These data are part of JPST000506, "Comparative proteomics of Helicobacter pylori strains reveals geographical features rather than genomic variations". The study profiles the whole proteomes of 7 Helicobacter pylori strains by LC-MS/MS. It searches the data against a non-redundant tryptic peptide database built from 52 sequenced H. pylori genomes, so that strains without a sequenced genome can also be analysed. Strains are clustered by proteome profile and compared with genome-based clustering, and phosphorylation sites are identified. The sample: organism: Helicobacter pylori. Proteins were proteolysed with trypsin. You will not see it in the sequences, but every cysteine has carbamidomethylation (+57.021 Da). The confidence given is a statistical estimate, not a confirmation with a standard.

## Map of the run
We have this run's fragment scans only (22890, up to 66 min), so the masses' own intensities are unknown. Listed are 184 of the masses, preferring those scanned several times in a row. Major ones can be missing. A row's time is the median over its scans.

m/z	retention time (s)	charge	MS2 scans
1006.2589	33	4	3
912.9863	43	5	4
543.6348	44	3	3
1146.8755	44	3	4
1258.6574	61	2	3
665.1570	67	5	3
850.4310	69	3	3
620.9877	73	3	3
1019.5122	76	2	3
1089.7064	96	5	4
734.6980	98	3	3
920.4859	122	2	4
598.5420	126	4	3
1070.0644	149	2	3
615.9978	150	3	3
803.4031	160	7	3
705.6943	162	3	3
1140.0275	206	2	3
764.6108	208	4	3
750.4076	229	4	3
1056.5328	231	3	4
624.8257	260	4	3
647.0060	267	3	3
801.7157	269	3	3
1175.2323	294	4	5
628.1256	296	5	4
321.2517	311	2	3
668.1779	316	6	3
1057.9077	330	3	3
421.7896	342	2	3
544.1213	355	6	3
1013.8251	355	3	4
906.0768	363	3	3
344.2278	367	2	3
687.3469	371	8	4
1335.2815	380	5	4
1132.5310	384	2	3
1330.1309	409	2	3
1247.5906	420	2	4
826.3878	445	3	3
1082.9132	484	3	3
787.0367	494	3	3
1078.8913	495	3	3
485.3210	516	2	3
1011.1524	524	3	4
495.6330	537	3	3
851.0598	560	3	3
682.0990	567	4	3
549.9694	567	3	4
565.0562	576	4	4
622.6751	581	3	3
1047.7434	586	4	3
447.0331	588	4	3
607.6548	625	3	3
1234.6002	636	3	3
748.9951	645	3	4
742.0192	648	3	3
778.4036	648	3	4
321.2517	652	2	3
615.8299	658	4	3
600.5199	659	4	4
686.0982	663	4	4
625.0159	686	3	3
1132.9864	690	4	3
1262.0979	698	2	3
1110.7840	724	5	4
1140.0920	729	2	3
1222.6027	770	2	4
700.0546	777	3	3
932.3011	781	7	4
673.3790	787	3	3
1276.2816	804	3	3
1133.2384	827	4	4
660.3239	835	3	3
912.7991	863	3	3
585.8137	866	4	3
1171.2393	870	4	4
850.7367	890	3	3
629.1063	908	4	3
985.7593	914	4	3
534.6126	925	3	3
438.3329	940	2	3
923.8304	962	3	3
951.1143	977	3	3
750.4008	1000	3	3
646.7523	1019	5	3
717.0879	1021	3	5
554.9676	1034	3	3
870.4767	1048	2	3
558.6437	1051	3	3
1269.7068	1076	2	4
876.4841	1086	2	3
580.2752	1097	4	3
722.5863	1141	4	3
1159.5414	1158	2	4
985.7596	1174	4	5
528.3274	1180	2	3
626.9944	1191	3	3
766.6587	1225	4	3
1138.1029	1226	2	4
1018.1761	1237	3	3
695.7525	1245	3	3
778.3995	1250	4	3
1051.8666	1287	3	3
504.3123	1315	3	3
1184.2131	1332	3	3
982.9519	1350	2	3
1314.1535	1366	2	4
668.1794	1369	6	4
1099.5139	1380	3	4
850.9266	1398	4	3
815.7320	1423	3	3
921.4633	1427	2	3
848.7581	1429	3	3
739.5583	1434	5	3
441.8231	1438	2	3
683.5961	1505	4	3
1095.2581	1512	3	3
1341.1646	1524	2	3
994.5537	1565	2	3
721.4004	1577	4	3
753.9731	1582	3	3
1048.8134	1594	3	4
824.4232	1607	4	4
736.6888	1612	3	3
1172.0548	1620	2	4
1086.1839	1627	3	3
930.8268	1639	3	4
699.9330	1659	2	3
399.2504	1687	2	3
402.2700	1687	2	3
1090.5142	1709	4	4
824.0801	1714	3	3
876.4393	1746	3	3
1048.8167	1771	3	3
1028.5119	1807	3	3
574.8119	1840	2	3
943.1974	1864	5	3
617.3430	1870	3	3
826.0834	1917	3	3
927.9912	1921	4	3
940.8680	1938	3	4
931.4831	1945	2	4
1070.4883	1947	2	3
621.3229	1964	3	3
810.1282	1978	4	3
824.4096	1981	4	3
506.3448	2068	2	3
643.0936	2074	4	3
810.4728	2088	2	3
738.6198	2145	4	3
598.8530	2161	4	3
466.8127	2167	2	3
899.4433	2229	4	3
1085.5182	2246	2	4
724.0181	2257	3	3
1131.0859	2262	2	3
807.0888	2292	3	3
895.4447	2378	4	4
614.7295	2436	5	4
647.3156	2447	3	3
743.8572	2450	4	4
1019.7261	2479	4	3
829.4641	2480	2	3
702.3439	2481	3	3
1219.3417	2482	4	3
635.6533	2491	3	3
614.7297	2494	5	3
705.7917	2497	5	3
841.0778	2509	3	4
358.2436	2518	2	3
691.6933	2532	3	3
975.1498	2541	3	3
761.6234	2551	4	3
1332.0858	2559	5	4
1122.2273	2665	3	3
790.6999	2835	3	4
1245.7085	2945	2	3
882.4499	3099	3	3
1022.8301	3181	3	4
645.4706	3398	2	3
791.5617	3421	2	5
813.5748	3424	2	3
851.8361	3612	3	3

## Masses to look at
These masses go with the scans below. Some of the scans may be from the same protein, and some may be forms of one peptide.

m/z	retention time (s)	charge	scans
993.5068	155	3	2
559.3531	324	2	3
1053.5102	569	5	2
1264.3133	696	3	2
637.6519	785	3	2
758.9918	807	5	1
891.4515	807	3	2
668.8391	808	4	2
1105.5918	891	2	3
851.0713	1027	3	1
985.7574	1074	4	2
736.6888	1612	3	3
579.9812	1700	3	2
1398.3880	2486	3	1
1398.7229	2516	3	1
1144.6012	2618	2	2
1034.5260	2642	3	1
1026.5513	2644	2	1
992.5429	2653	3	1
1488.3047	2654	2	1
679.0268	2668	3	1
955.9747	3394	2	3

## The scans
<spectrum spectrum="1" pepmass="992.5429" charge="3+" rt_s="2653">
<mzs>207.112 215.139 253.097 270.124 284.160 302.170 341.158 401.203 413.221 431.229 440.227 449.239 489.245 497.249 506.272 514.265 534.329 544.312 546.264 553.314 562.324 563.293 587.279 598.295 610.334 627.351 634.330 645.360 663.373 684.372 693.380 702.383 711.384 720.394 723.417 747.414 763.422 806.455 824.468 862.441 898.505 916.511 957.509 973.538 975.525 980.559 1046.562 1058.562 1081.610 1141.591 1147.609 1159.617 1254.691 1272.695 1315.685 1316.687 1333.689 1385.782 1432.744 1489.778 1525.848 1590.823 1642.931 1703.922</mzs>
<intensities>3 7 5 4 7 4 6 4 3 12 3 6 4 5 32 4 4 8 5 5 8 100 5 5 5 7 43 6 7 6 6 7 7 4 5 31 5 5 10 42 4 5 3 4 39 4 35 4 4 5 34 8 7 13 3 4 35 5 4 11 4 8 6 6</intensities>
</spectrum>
Suggested sequence: TLSFLTGPVGWIITGVWTAIDIAGPAYR
Match confidence: 99%
What each peak is: y4 = 506.272; y5 = 563.293; y6 = 634.330; y7 = 747.414; y8 = 862.441; y9 = 975.525; y10 = 1046.562; y11 = 1147.609; y12 = 1333.689; y13 = 1432.744; y14 = 1489.778; y15 = 1590.823; y16 = 1703.922; b2 = 215.139; b3 = 302.170; b4 = 449.239; b5 = 562.324; b6 = 663.373; b7 = 720.394; b9 = 916.511; b10 = 973.538; b11 = 1159.617; b12 = 1272.695; b13 = 1385.782; b16 = 1642.931; y4-17 = 489.245; y5-17 = 546.264; y9-18 = 957.509; y12-18 = 1315.685; b3-18 = 284.160; b4-18 = 431.229; b5-18 = 544.312; b6-18 = 645.360; b7-18 = 702.383; b9-18 = 898.505; b12-18 = 1254.691; b15-18 = 1525.848; a5 = 534.329; internal TAID = 401.203; internal PVGW = 440.227; internal PVGWI = 553.314; y12-18+i = 1316.687

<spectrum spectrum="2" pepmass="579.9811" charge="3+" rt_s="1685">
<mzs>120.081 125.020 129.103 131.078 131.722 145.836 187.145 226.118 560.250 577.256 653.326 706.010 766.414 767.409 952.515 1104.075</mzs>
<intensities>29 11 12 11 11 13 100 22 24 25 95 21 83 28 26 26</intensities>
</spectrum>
Suggested sequence: TIEDTILSVLNQTYK
Match confidence: 90%
What each peak is: y5 = 653.326; y6 = 766.414; y8 = 952.515; b5 = 560.250; y1-18 = 129.103; a2 = 187.145

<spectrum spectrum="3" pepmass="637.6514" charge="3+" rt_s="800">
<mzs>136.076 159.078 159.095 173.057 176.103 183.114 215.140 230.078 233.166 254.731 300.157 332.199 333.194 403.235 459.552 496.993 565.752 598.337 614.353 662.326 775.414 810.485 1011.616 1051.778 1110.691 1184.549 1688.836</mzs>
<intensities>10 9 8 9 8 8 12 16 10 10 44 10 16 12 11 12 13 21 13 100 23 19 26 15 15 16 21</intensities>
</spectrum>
Suggested sequence: DNASFGIFGGVAIGGNTWK
Match confidence: 60%
Alternatives: anything else (confidence 40%)
What each peak is: y2 = 333.194; y6 = 662.326; y7 = 775.414; b2 = 230.078; immonium W = 159.095

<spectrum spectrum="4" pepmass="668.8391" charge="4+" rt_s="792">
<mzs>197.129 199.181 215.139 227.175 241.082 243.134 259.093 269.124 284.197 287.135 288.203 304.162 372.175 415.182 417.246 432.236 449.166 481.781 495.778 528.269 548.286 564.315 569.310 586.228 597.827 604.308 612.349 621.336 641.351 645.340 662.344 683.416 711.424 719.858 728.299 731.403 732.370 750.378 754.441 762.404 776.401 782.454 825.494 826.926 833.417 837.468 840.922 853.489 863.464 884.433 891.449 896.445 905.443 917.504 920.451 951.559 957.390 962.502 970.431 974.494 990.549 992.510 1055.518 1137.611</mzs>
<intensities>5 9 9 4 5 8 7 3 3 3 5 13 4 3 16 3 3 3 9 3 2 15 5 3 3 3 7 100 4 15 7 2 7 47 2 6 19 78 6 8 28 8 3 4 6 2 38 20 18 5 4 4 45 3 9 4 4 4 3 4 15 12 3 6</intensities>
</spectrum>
Suggested sequence: IRDNIVAAHFGEDLEEIEGFLER
Match confidence: 99%
What each peak is: y2 = 304.162; y3 = 417.246; y4 = 564.315; y5 = 621.336; y6 = 750.378; y7 = 863.464; y7(2+) = 432.236; y8 = 992.510; b5 = 612.349; b7 = 782.454; b8 = 853.489; b9 = 990.549; b9(2+) = 495.778; b10 = 1137.611; b10(2+) = 569.310; b11(2+) = 597.827; b12(2+) = 662.344; b13(2+) = 719.858; b14(2+) = 776.401; b15(2+) = 840.922; b16(2+) = 905.443; b22(3+) = 833.417; y2-17 = 287.135; y5-17 = 604.308; y6-18 = 732.370; y8-18 = 974.494; b16-18(2+) = 896.445; a8 = 825.494; precursor(3+) = 891.449; internal LE-28 = 215.139; internal EE-18 = 241.082; internal LE = 243.134; internal EE = 259.093; internal LEE = 372.175; internal GEDL = 415.182; internal FGED = 449.166
Further peaks fit a co-eluting peptide: ILGVEEIITLSTSPMELR/3 at m/z 667.70, with b2 = 227.175; b3 = 284.197; y2 = 288.203; y4 = 548.286; b6 = 641.351; y5 = 645.340; b7 = 754.441; y8 = 920.451

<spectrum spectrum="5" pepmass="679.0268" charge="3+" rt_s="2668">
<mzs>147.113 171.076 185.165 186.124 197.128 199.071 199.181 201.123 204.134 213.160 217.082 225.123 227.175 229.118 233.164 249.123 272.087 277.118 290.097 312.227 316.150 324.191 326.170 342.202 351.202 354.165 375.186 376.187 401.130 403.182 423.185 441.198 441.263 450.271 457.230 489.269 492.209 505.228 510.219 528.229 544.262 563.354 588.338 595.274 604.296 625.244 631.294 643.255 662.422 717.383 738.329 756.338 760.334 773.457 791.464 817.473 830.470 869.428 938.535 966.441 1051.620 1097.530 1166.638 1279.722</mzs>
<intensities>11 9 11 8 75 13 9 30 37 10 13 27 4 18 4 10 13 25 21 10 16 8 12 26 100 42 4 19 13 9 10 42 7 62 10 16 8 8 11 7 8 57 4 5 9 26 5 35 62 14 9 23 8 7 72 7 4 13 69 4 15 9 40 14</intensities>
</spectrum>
Suggested sequence: (pyro)-QLESSDLLDLFEVLVFGK
Match confidence: 99%
What each peak is: y1 = 147.113; y2 = 204.134; y3 = 351.202; y4 = 450.271; y5 = 563.354; y6 = 662.422; y7 = 791.464; y8 = 938.535; y9 = 1051.620; y10 = 1166.638; y11 = 1279.722; b2 = 225.123; b3 = 354.165; b4 = 441.198; b5 = 528.229; b6 = 643.255; b7 = 756.338; b8 = 869.428; b10 = 1097.530; y2-18 = 186.124; y7-18 = 773.457; b4-18 = 423.185; b5-18 = 510.219; b6-18 = 625.244; b7-18 = 738.329; b9-18 = 966.441; a2 = 197.128; a3 = 326.170; internal VL-28 = 185.165; internal ES-18 = 199.071; internal LL-28 = 199.181; internal DL-28 = 201.123; internal VL = 213.160; internal ES = 217.082; internal LL = 227.175; internal DL = 229.118; internal FE-28 = 249.123; internal SSD-18 = 272.087; internal FE = 277.118; internal SSD = 290.097; internal VLV = 312.227; internal SDL = 316.150; internal DLL = 342.202; internal DLF = 376.187; internal SSDL = 403.182; internal DLLD = 457.230; internal LDLF = 489.269; internal DLFE = 505.228

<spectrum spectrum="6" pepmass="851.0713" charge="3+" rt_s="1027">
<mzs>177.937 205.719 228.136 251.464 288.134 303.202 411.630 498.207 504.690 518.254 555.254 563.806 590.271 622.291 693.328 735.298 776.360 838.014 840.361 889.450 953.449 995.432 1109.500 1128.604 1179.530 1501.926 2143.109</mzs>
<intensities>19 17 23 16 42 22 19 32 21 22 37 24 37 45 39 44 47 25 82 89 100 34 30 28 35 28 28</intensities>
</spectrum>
Suggested sequence: none found
Seems to contain ions of: FPDSSSNPYLAFSAILM(ox)AGM(ox)DGVK/3 at m/z 850.73, with y3 = 303.202; y6 = 622.291; y7 = 693.328; b7 = 735.298; y8 = 840.361; y9 = 953.449; b11 = 1179.530

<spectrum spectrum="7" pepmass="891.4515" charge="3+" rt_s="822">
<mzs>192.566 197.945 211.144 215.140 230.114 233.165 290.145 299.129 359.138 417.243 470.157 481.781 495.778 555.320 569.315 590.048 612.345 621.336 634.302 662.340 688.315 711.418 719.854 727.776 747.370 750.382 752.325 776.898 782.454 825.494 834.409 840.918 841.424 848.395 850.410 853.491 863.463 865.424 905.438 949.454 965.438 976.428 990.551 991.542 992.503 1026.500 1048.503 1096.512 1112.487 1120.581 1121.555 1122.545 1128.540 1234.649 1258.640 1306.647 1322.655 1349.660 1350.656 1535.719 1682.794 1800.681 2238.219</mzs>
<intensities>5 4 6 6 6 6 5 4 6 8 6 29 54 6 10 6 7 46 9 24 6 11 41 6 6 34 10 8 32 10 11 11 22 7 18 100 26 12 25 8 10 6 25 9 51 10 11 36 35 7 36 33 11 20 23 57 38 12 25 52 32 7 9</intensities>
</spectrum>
The same neutral mass as scan 4, at another charge. Shared peaks include scan 4's b13(2+), b15(2+), b16(2+), y3, y5, y6, y7 and y8.
Suggested sequence: IRDNIVAAHFGEDLEEIEGFLER
Match confidence: 99%
What each peak is: y3 = 417.243; y5 = 621.336; y6 = 750.382; y7 = 863.463; y8 = 992.503; y9 = 1121.555; y10 = 1234.649; y11 = 1349.660; y13 = 1535.719; y14 = 1682.794; b5 = 612.345; b6 = 711.418; b7 = 782.454; b8 = 853.491; b9 = 990.551; b9(2+) = 495.778; b10(2+) = 569.315; b12(2+) = 662.340; b13(2+) = 719.854; b15(2+) = 840.918; b16(2+) = 905.438; b18(2+) = 1026.500; b20(2+) = 1128.540; b10-17 = 1120.581; b12-17 = 1306.647; a8 = 825.494; b15(2+)+i = 841.424

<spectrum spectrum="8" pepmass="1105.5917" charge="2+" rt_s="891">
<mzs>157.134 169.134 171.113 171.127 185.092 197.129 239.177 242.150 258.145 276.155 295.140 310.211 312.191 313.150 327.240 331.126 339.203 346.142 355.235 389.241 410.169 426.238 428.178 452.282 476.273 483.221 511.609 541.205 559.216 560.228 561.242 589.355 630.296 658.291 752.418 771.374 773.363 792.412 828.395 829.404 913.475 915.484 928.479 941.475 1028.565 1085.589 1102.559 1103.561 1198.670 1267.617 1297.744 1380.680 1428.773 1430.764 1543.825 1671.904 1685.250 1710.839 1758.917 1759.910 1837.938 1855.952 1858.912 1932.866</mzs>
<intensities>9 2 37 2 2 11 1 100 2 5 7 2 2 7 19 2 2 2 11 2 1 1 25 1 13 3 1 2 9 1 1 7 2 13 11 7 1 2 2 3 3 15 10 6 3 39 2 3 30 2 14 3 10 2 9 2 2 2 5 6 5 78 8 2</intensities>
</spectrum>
Suggested sequence: AVAIPSQDMVLGLYYLSLEK
Match confidence: 99%
What each peak is: y2 = 276.155; y3 = 389.241; y4 = 476.273; y5 = 589.355; y6 = 752.418; y7 = 915.484; y8 = 1028.565; y9 = 1085.589; y10 = 1198.670; y11 = 1297.744; y12 = 1428.773; y13 = 1543.825; y15 = 1758.917; y16 = 1855.952; y16(2+) = 928.479; b2 = 171.113; b3 = 242.150; b4 = 355.235; b5 = 452.282; y2-18 = 258.145; y16-18 = 1837.938; a4 = 327.240; internal PS = 185.092; internal PSQ-18 = 295.140; internal PSQ = 313.150; internal SQD = 331.126; internal DMV = 346.142; internal IPSQ = 426.238; internal PSQD = 428.178; internal PSQDM = 559.216; internal PSQDMV = 658.291; y15+i = 1759.910

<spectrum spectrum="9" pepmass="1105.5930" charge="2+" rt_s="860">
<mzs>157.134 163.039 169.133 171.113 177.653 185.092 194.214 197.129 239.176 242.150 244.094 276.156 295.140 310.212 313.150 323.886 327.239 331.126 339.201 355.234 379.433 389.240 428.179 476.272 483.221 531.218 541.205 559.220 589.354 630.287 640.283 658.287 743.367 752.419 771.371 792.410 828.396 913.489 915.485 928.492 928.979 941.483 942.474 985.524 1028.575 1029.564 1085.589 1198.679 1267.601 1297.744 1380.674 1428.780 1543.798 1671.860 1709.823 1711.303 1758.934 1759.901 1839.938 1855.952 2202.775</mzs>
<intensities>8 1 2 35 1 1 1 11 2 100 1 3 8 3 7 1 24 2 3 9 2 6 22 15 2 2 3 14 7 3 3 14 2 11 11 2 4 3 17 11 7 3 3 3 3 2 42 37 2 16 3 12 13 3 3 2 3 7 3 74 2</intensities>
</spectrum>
Same precursor as scan 8. Recurring here: scan 8's y7, y8, y9, y10, y11, y12, y13 and y16.
Suggested sequence: AVAIPSQDMVLGLYYLSLEK
Match confidence: 99%
What each peak is: y2 = 276.156; y3 = 389.240; y4 = 476.272; y5 = 589.354; y6 = 752.419; y7 = 915.485; y8 = 1028.575; y9 = 1085.589; y10 = 1198.679; y11 = 1297.744; y12 = 1428.780; y13 = 1543.798; y14 = 1671.860; y16 = 1855.952; b2 = 171.113; b3 = 242.150; b4 = 355.234; a4 = 327.239; internal PS = 185.092; internal QD = 244.094; internal PSQ-18 = 295.140; internal PSQ = 313.150; internal SQD = 331.126; internal PSQD = 428.179; internal PSQDM = 559.220; internal PSQDMV = 658.287

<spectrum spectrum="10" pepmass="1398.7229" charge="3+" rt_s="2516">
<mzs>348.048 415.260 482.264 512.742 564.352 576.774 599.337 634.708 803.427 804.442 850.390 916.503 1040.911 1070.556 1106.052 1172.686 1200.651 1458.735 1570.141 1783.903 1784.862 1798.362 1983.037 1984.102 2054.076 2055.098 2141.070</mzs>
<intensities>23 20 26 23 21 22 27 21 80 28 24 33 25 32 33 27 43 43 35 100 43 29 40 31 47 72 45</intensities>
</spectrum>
Suggested sequence: VVGETIYLTAIQEDSHIIAPASTPIDEEGNILGDLIETR via the M+1 peak
Match confidence: 40%
Alternatives: IVGETIYLTAIQEDSHVIAPASTPIDEEGNILGDLIETR via the M+1 peak (confidence 15%); anything else (confidence 45%)
More than one sequence is compatible with the scan.
What each peak is (first sequence): y7 = 803.427; y8 = 916.503; y11 = 1200.651; y13 = 1458.735; y16 = 1783.903; y21(2+) = 1106.052; b6 = 599.337; b18 = 1983.037; b19 = 2054.076

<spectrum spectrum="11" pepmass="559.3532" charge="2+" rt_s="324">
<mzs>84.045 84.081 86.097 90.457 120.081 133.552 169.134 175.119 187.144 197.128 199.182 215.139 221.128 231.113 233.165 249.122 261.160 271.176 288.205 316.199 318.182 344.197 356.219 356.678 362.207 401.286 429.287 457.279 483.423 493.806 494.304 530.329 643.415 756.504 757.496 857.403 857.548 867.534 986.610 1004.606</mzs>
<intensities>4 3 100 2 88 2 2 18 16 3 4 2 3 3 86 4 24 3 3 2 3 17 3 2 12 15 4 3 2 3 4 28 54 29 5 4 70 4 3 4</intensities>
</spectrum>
Suggested sequence: IFTLLELLR
Match confidence: 99%
What each peak is: y1 = 175.119; y2 = 288.205; y3 = 401.286; y4 = 530.329; y5 = 643.415; y6 = 756.504; y7 = 857.548; y8 = 1004.606; b2 = 261.160; b3 = 362.207; y2-17 = 271.176; y8-18 = 986.610; y8-18(2+) = 493.806; y8-17(2+) = 494.304; b3-18 = 344.197; b4-18 = 457.279; a2 = 233.165; internal TL-28 = 187.144; internal TL-18 = 197.128; internal TL = 215.139; internal FT-28 = 221.128; internal FT-18 = 231.113; internal FT = 249.122; internal LLE = 356.219; immonium E-18 = 84.045; immonium L/I = 86.097; immonium F = 120.081

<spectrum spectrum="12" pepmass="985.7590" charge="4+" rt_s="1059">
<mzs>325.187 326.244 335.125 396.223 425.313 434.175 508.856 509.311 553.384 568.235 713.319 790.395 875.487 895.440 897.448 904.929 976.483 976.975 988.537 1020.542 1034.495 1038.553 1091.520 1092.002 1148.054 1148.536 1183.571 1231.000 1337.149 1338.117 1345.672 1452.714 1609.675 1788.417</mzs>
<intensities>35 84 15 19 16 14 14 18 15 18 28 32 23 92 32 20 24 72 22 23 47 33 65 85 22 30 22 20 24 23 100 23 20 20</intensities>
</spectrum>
Suggested sequence: LVIVSFTDYVLPNLALNDGSLDAN(deam)YFQHRPYLDR
Match confidence: 30%
Alternatives: LVIVSFTDYVLPNLALN(deam)DGSLDANYFQHRPYLDR (confidence 15%); LVIVSFTDYVLPNLALNDGSLDANYFQ(deam)HRPYLDR (confidence 10%); anything else (confidence 45%)
Localization is not certain.
What each peak is (first sequence): y14(2+) = 904.929; y16(2+) = 976.975; y17(2+) = 1034.495; y18(2+) = 1091.520; y19(2+) = 1148.054; y20(2+) = 1183.571; y23(2+) = 1345.672; y23(3+) = 897.448; b3 = 326.244; b4 = 425.313; b8 = 875.487; b9 = 1038.553; y23-17(2+) = 1337.149; b9-18 = 1020.542; internal PNLAL = 509.311

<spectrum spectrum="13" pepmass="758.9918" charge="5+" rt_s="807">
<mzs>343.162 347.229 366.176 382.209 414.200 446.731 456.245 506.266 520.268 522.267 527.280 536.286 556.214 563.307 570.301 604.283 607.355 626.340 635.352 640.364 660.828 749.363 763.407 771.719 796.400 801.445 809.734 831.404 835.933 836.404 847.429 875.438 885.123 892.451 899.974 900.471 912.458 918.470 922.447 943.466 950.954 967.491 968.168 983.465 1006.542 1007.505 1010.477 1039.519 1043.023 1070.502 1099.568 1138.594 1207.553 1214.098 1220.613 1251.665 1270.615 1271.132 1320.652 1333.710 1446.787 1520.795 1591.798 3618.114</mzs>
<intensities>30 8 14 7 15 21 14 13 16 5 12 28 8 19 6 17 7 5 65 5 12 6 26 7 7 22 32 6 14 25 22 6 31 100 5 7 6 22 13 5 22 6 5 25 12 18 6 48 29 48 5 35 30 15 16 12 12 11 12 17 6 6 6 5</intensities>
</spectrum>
Suggested sequence: IHDLGVQEFVIINDLALGHDASIIHSFSADSESLK
Match confidence: 99%
What each peak is: y3 = 347.229; y5 = 563.307; y7 = 749.363; y8 = 836.404; y9 = 983.465; y10 = 1070.502; y11 = 1207.553; y11(2+) = 604.283; y12 = 1320.652; y12(2+) = 660.828; y15 = 1591.798; y15(2+) = 796.400; y17(2+) = 922.447; y18(2+) = 950.954; y19(2+) = 1007.505; y20(2+) = 1043.023; y21(2+) = 1099.568; y22(3+) = 771.719; y23(2+) = 1214.098; y23(3+) = 809.734; y24(2+) = 1270.615; y24(3+) = 847.429; y25(3+) = 885.123; b3 = 366.176; b5 = 536.286; b6 = 635.352; b7 = 763.407; b7(2+) = 382.209; b8 = 892.451; b8(2+) = 446.731; b9 = 1039.519; b9(2+) = 520.268; b10 = 1138.594; b11 = 1251.665; b11(2+) = 626.340; b8-17 = 875.438; a6 = 607.355; internal IND = 343.162; internal GVQE = 414.200; internal IIND = 456.245

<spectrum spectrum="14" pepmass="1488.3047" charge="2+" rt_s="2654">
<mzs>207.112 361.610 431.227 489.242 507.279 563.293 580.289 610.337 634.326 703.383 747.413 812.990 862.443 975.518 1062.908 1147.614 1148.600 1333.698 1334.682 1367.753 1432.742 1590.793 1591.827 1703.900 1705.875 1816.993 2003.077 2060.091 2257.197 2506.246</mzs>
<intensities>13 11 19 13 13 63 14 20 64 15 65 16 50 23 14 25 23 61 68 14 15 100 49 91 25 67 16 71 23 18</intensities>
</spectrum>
Same neutral mass as scan 1, at another charge and at about the same time. The peaks in common include scan 1's y6, y7, y8, y9, y11, y12, y13 and y16.
Suggested sequence: TLSFLTGPVGWIITGVWTAIDIAGPAYR
Match confidence: 90%
What each peak is: y5 = 563.293; y6 = 634.326; y7 = 747.413; y8 = 862.443; y9 = 975.518; y11 = 1147.614; y12 = 1333.698; y13 = 1432.742; y16 = 1703.900; y17 = 1816.993; y18 = 2003.077; y19 = 2060.091; y4-17 = 489.242; y22-17(2+) = 1148.600; b4-18 = 431.227; b13-18 = 1367.753

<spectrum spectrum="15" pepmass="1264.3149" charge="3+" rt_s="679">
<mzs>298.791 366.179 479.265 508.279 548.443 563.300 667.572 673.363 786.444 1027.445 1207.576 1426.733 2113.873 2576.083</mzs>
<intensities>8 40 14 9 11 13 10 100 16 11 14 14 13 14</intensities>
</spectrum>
The same neutral mass as scan 13, in a different charge state, but 2 min earlier. The peaks in common include that scan's b3, y5 and y11.
Suggested sequence: IHDLGVQEFVIINDLALGHDASIIHSFSADSESLK
Match confidence: 60%
Alternatives: anything else (confidence 40%)
What each peak is: y5 = 563.300; y11 = 1207.576; b3 = 366.179; b4 = 479.265

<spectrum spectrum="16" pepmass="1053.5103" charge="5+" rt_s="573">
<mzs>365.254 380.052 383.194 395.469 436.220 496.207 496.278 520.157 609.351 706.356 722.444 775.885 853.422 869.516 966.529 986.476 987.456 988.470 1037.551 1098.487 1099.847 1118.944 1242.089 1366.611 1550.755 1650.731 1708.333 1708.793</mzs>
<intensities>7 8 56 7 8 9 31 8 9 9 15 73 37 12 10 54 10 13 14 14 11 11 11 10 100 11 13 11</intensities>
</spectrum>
Suggested sequence: no peptide assigned

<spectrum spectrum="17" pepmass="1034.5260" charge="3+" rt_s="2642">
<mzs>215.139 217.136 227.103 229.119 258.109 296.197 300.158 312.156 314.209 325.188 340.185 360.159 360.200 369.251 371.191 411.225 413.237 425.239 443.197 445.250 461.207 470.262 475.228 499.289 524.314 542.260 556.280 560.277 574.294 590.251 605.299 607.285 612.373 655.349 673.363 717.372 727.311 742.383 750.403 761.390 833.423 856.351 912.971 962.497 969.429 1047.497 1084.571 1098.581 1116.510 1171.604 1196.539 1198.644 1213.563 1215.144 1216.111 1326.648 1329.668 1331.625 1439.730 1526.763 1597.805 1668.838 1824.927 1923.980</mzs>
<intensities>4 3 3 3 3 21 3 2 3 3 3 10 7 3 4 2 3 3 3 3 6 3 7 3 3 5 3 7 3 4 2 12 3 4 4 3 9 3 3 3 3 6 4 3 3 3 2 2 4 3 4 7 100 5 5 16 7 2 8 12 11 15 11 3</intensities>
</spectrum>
Suggested sequence: VTLMDLSSSMLVGVAASLIPFLEHDDANR
Match confidence: 99%
What each peak is: y3 = 360.200; y4 = 475.228; y5 = 590.251; y6 = 727.311; y7 = 856.351; y8 = 969.429; y9 = 1116.510; y10 = 1213.563; y10(2+) = 607.285; y11 = 1326.648; y12 = 1439.730; y13 = 1526.763; y14 = 1597.805; y15 = 1668.838; y17 = 1824.927; y17(2+) = 912.971; y18 = 1923.980; y18(2+) = 962.497; y20(2+) = 1084.571; y22(2+) = 1171.604; b3 = 314.209; b4 = 445.250; b5 = 560.277; b6 = 673.363; y10-17 = 1196.539; b3-18 = 296.197; b5-18 = 542.260; b6-18 = 655.349; b7-18 = 742.383; b10-18 = 1047.497; internal TL = 215.139; internal DL = 229.119; internal LMD = 360.159; internal LVGV = 369.251; internal TLMD = 461.207

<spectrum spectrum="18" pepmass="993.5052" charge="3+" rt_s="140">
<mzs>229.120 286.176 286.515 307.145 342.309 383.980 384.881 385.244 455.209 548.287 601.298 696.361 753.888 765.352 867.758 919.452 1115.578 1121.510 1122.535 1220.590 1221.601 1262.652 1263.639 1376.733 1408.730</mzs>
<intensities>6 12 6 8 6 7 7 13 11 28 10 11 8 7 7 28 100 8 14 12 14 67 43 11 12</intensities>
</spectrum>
Suggested sequence: TALVSVM(ox)WANNETGLIFPVEEIGAICK
Match confidence: 90%
What each peak is: y2 = 307.145; y5 = 548.287; y8 = 919.452; y10 = 1115.578; y11 = 1262.652; b3 = 286.176; b4 = 385.244; internal VE = 229.120

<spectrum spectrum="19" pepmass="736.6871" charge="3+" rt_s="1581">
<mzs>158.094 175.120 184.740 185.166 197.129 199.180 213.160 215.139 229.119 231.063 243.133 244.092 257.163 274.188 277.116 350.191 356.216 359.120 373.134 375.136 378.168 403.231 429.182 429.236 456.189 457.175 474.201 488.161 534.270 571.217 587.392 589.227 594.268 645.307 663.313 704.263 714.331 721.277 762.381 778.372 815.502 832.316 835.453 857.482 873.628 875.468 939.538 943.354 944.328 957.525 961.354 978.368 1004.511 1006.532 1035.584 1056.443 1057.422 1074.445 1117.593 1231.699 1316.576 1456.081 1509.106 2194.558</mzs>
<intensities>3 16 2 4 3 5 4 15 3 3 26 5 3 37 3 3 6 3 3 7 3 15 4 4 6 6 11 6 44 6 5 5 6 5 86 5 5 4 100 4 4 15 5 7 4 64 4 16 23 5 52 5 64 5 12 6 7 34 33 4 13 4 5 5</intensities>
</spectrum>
Suggested sequence: QDMVDDQELLELVEM(ox)EVR via the M+1 peak
Match confidence: 90%
What each peak is: y1 = 175.120; y2 = 274.188; y3 = 403.231; y6 = 778.372; b2 = 244.092; b3 = 375.136; b4 = 474.201; b5 = 589.227; b6 = 704.263; b7 = 832.316; b8 = 961.354; b9 = 1074.445; b11 = 1316.576; y1-17 = 158.094; y2-17 = 257.163; b4-18 = 456.189; b4-17 = 457.175; b5-18 = 571.217; b8-18 = 943.354; b8-17 = 944.328; b9-18 = 1056.443; b9-17 = 1057.422; internal ELL = 356.216; internal DDQ = 359.120; internal DQE = 373.134; internal DDQE = 488.161

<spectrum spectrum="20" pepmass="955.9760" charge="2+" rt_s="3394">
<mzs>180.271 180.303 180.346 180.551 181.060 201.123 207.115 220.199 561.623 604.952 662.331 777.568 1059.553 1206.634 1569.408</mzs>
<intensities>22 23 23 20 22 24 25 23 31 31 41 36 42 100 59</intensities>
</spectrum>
Suggested sequence: DNASFGIFGGVAIGGNTWK
Match confidence: 60%
Alternatives: anything else (confidence 40%)
What each peak is: y6 = 662.331; y11 = 1059.553; y12 = 1206.634

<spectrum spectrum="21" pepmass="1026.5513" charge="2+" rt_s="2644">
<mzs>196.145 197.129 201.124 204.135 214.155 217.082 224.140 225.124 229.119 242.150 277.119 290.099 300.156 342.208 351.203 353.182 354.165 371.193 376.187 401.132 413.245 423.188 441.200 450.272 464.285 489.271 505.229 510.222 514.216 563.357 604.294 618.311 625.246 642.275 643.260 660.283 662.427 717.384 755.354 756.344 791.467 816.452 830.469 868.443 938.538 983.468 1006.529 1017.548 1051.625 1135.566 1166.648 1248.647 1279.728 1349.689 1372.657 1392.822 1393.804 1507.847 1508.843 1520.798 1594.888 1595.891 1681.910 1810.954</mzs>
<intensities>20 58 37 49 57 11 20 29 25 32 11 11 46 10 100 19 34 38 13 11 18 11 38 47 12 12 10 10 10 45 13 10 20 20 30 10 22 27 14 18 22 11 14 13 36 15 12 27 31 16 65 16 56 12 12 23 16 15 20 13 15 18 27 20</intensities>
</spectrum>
Relative to scan 5, the neutral mass is about 17.03 Da heavier. Recurring here: that scan's y4, y5, y6, y7, y8, y9, y10 and y11. Moved by the same mass: scan 5's b2 to 242.150, b3 to 371.193, b6 to 660.283.
Suggested sequence: QLESSDLLDLFEVLVFGK
Match confidence: 99%
What each peak is: y2 = 204.135; y3 = 351.203; y4 = 450.272; y5 = 563.357; y6 = 662.427; y7 = 791.467; y8 = 938.538; y9 = 1051.625; y10 = 1166.648; y11 = 1279.728; y12 = 1392.822; y13 = 1507.847; y14 = 1594.888; y15 = 1681.910; y16 = 1810.954; b2 = 242.150; b3 = 371.193; b6 = 660.283; b2-18 = 224.140; b2-17 = 225.124; b3-18 = 353.182; b3-17 = 354.165; b4-17 = 441.200; b6-18 = 642.275; b6-17 = 643.260; b7-18 = 755.354; b7-17 = 756.344; b8-18 = 868.443; b9-18 = 983.468; b12-18 = 1372.657; a2 = 214.155; precursor-18(2+) = 1017.548; internal DL-28 = 201.124; internal ES = 217.082; internal DL = 229.119; internal FE = 277.119; internal SSD = 290.099; internal DLF = 376.187; internal LDLF = 489.271; internal DLFE = 505.229; y13+i = 1508.843; y14+i = 1595.891

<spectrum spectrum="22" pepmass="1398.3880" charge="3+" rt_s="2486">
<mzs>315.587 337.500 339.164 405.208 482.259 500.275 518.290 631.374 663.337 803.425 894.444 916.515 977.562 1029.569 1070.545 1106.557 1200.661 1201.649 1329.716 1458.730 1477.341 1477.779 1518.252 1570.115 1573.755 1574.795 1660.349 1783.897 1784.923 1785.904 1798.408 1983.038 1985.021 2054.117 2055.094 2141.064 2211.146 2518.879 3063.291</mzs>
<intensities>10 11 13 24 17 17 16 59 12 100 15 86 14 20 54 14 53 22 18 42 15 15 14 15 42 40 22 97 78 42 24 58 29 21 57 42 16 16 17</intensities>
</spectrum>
Suggested sequence: IVGETIYLTAIQEDSHVIAPASTPIDEEGNILGDLIETR
Match confidence: 85%
Alternatives: anything else (confidence 15%)
What each peak is: y3 = 405.208; y4 = 518.290; y5 = 631.374; y7 = 803.425; y8 = 916.515; y11 = 1200.661; y12 = 1329.716; y13 = 1458.730; y14 = 1573.755; y16 = 1783.897; y20(2+) = 1070.545; y21 = 2211.146; b5 = 500.275; b18 = 1983.038; b19 = 2054.117; b5-18 = 482.259

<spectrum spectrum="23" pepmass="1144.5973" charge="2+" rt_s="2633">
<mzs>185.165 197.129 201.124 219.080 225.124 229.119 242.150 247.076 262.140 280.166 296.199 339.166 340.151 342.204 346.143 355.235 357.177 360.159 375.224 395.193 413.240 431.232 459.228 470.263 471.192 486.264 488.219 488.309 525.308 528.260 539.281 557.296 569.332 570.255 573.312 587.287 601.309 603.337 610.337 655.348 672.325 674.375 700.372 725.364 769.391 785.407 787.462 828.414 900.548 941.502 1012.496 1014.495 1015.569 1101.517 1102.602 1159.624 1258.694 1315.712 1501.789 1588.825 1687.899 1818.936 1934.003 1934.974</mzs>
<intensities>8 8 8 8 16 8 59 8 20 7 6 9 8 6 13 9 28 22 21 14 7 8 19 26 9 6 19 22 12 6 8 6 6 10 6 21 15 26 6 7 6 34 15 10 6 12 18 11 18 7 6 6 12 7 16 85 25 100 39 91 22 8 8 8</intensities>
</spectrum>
Suggested sequence: IQLDMVSWGVGSDLLADIIDK
Match confidence: 99%
What each peak is: y2 = 262.140; y3 = 375.224; y4 = 488.309; y5 = 603.337; y6 = 674.375; y7 = 787.462; y8 = 900.548; y9 = 1015.569; y10 = 1102.602; y11 = 1159.624; y12 = 1258.694; y13 = 1315.712; y14 = 1501.789; y15 = 1588.825; y16 = 1687.899; y17 = 1818.936; b2 = 242.150; b3 = 355.235; b4 = 470.263; b5 = 601.309; b6 = 700.372; b2-17 = 225.124; b7-18 = 769.391; b9-18 = 1012.496; a5 = 573.312; internal LD-28 = 201.124; internal DM-28 = 219.080; internal LD = 229.119; internal DM = 247.076; internal DLL = 342.204; internal DMV = 346.143; internal QLD = 357.177; internal LDM = 360.159; internal DLLA = 413.240; internal LDMV = 459.228; internal QLDM = 488.219

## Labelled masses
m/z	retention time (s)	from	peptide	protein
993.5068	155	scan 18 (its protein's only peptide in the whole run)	TALVSVM(ox)WANNETGLIFPVEEIGAICK	a variant or close relative of iscS (rests on one peptide)
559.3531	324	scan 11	IFTLLELLR	gyrA
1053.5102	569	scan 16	unknown	-
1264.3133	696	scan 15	IHDLGVQEFVIINDLALGHDASIIHSFSADSESLK (uncertain)	a variant or close relative of rpoBC, if the peptide is right
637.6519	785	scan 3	DNASFGIFGGVAIGGNTWK (uncertain)	hopE, if the peptide is right
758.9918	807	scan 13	IHDLGVQEFVIINDLALGHDASIIHSFSADSESLK	a variant or close relative of rpoBC
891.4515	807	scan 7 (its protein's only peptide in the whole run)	IRDNIVAAHFGEDLEEIEGFLER	HP_1491 (or a close relative) (rests on one peptide)
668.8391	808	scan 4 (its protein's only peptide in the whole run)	IRDNIVAAHFGEDLEEIEGFLER	HP_1491 (or a close relative) (rests on one peptide)
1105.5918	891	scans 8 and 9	AVAIPSQDMVLGLYYLSLEK	rpoBC
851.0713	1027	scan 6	unknown	-
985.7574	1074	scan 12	LVIVSFTDYVLPNLALNDGSLDAN(deam)YFQHRPYLDR (only a guess)	Lipoprotein (A0A7K1NZE4), if the peptide is right
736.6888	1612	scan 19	QDMVDDQELLELVEM(ox)EVR via the M+1 peak	tuf
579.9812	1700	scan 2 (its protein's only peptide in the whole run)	TIEDTILSVLNQTYK	Glycosyltransferase (A0AAE7TRV9) (rests on one peptide)
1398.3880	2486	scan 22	IVGETIYLTAIQEDSHVIAPASTPIDEEGNILGDLIETR	a variant or close relative of rpoBC
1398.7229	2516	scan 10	VVGETIYLTAIQEDSHIIAPASTPIDEEGNILGDLIETR via the M+1 peak (only a guess)	rpoBC, if the peptide is right
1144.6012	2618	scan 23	IQLDMVSWGVGSDLLADIIDK	hopE
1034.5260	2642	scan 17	VTLMDLSSSMLVGVAASLIPFLEHDDANR	rpoBC
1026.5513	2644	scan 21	QLESSDLLDLFEVLVFGK	HP_1588 (or a close relative)
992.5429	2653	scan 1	TLSFLTGPVGWIITGVWTAIDIAGPAYR	HP_1588 (or a close relative)
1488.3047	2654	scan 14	TLSFLTGPVGWIITGVWTAIDIAGPAYR	HP_1588 (or a close relative)
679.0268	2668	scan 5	(pyro)-QLESSDLLDLFEVLVFGK	HP_1588 (or a close relative)
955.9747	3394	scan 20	DNASFGIFGGVAIGGNTWK (uncertain)	hopE, if the peptide is right

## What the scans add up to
- Scans 1, 5, 14 and 21: 2 peptides of UPF0174 protein HP_1588 (HP_1588, O26107). These scans cover residues 14-31 and 195-222 of its 253 residues. Each could also come from a close relative.
- Scans 8, 9, 13, 17 and 22: 4 peptides of Bifunctional DNA-directed RNA polymerase subunit beta-beta' (rpoBC, O25806) or of its close relatives. Scans 10 and 15 may belong here too.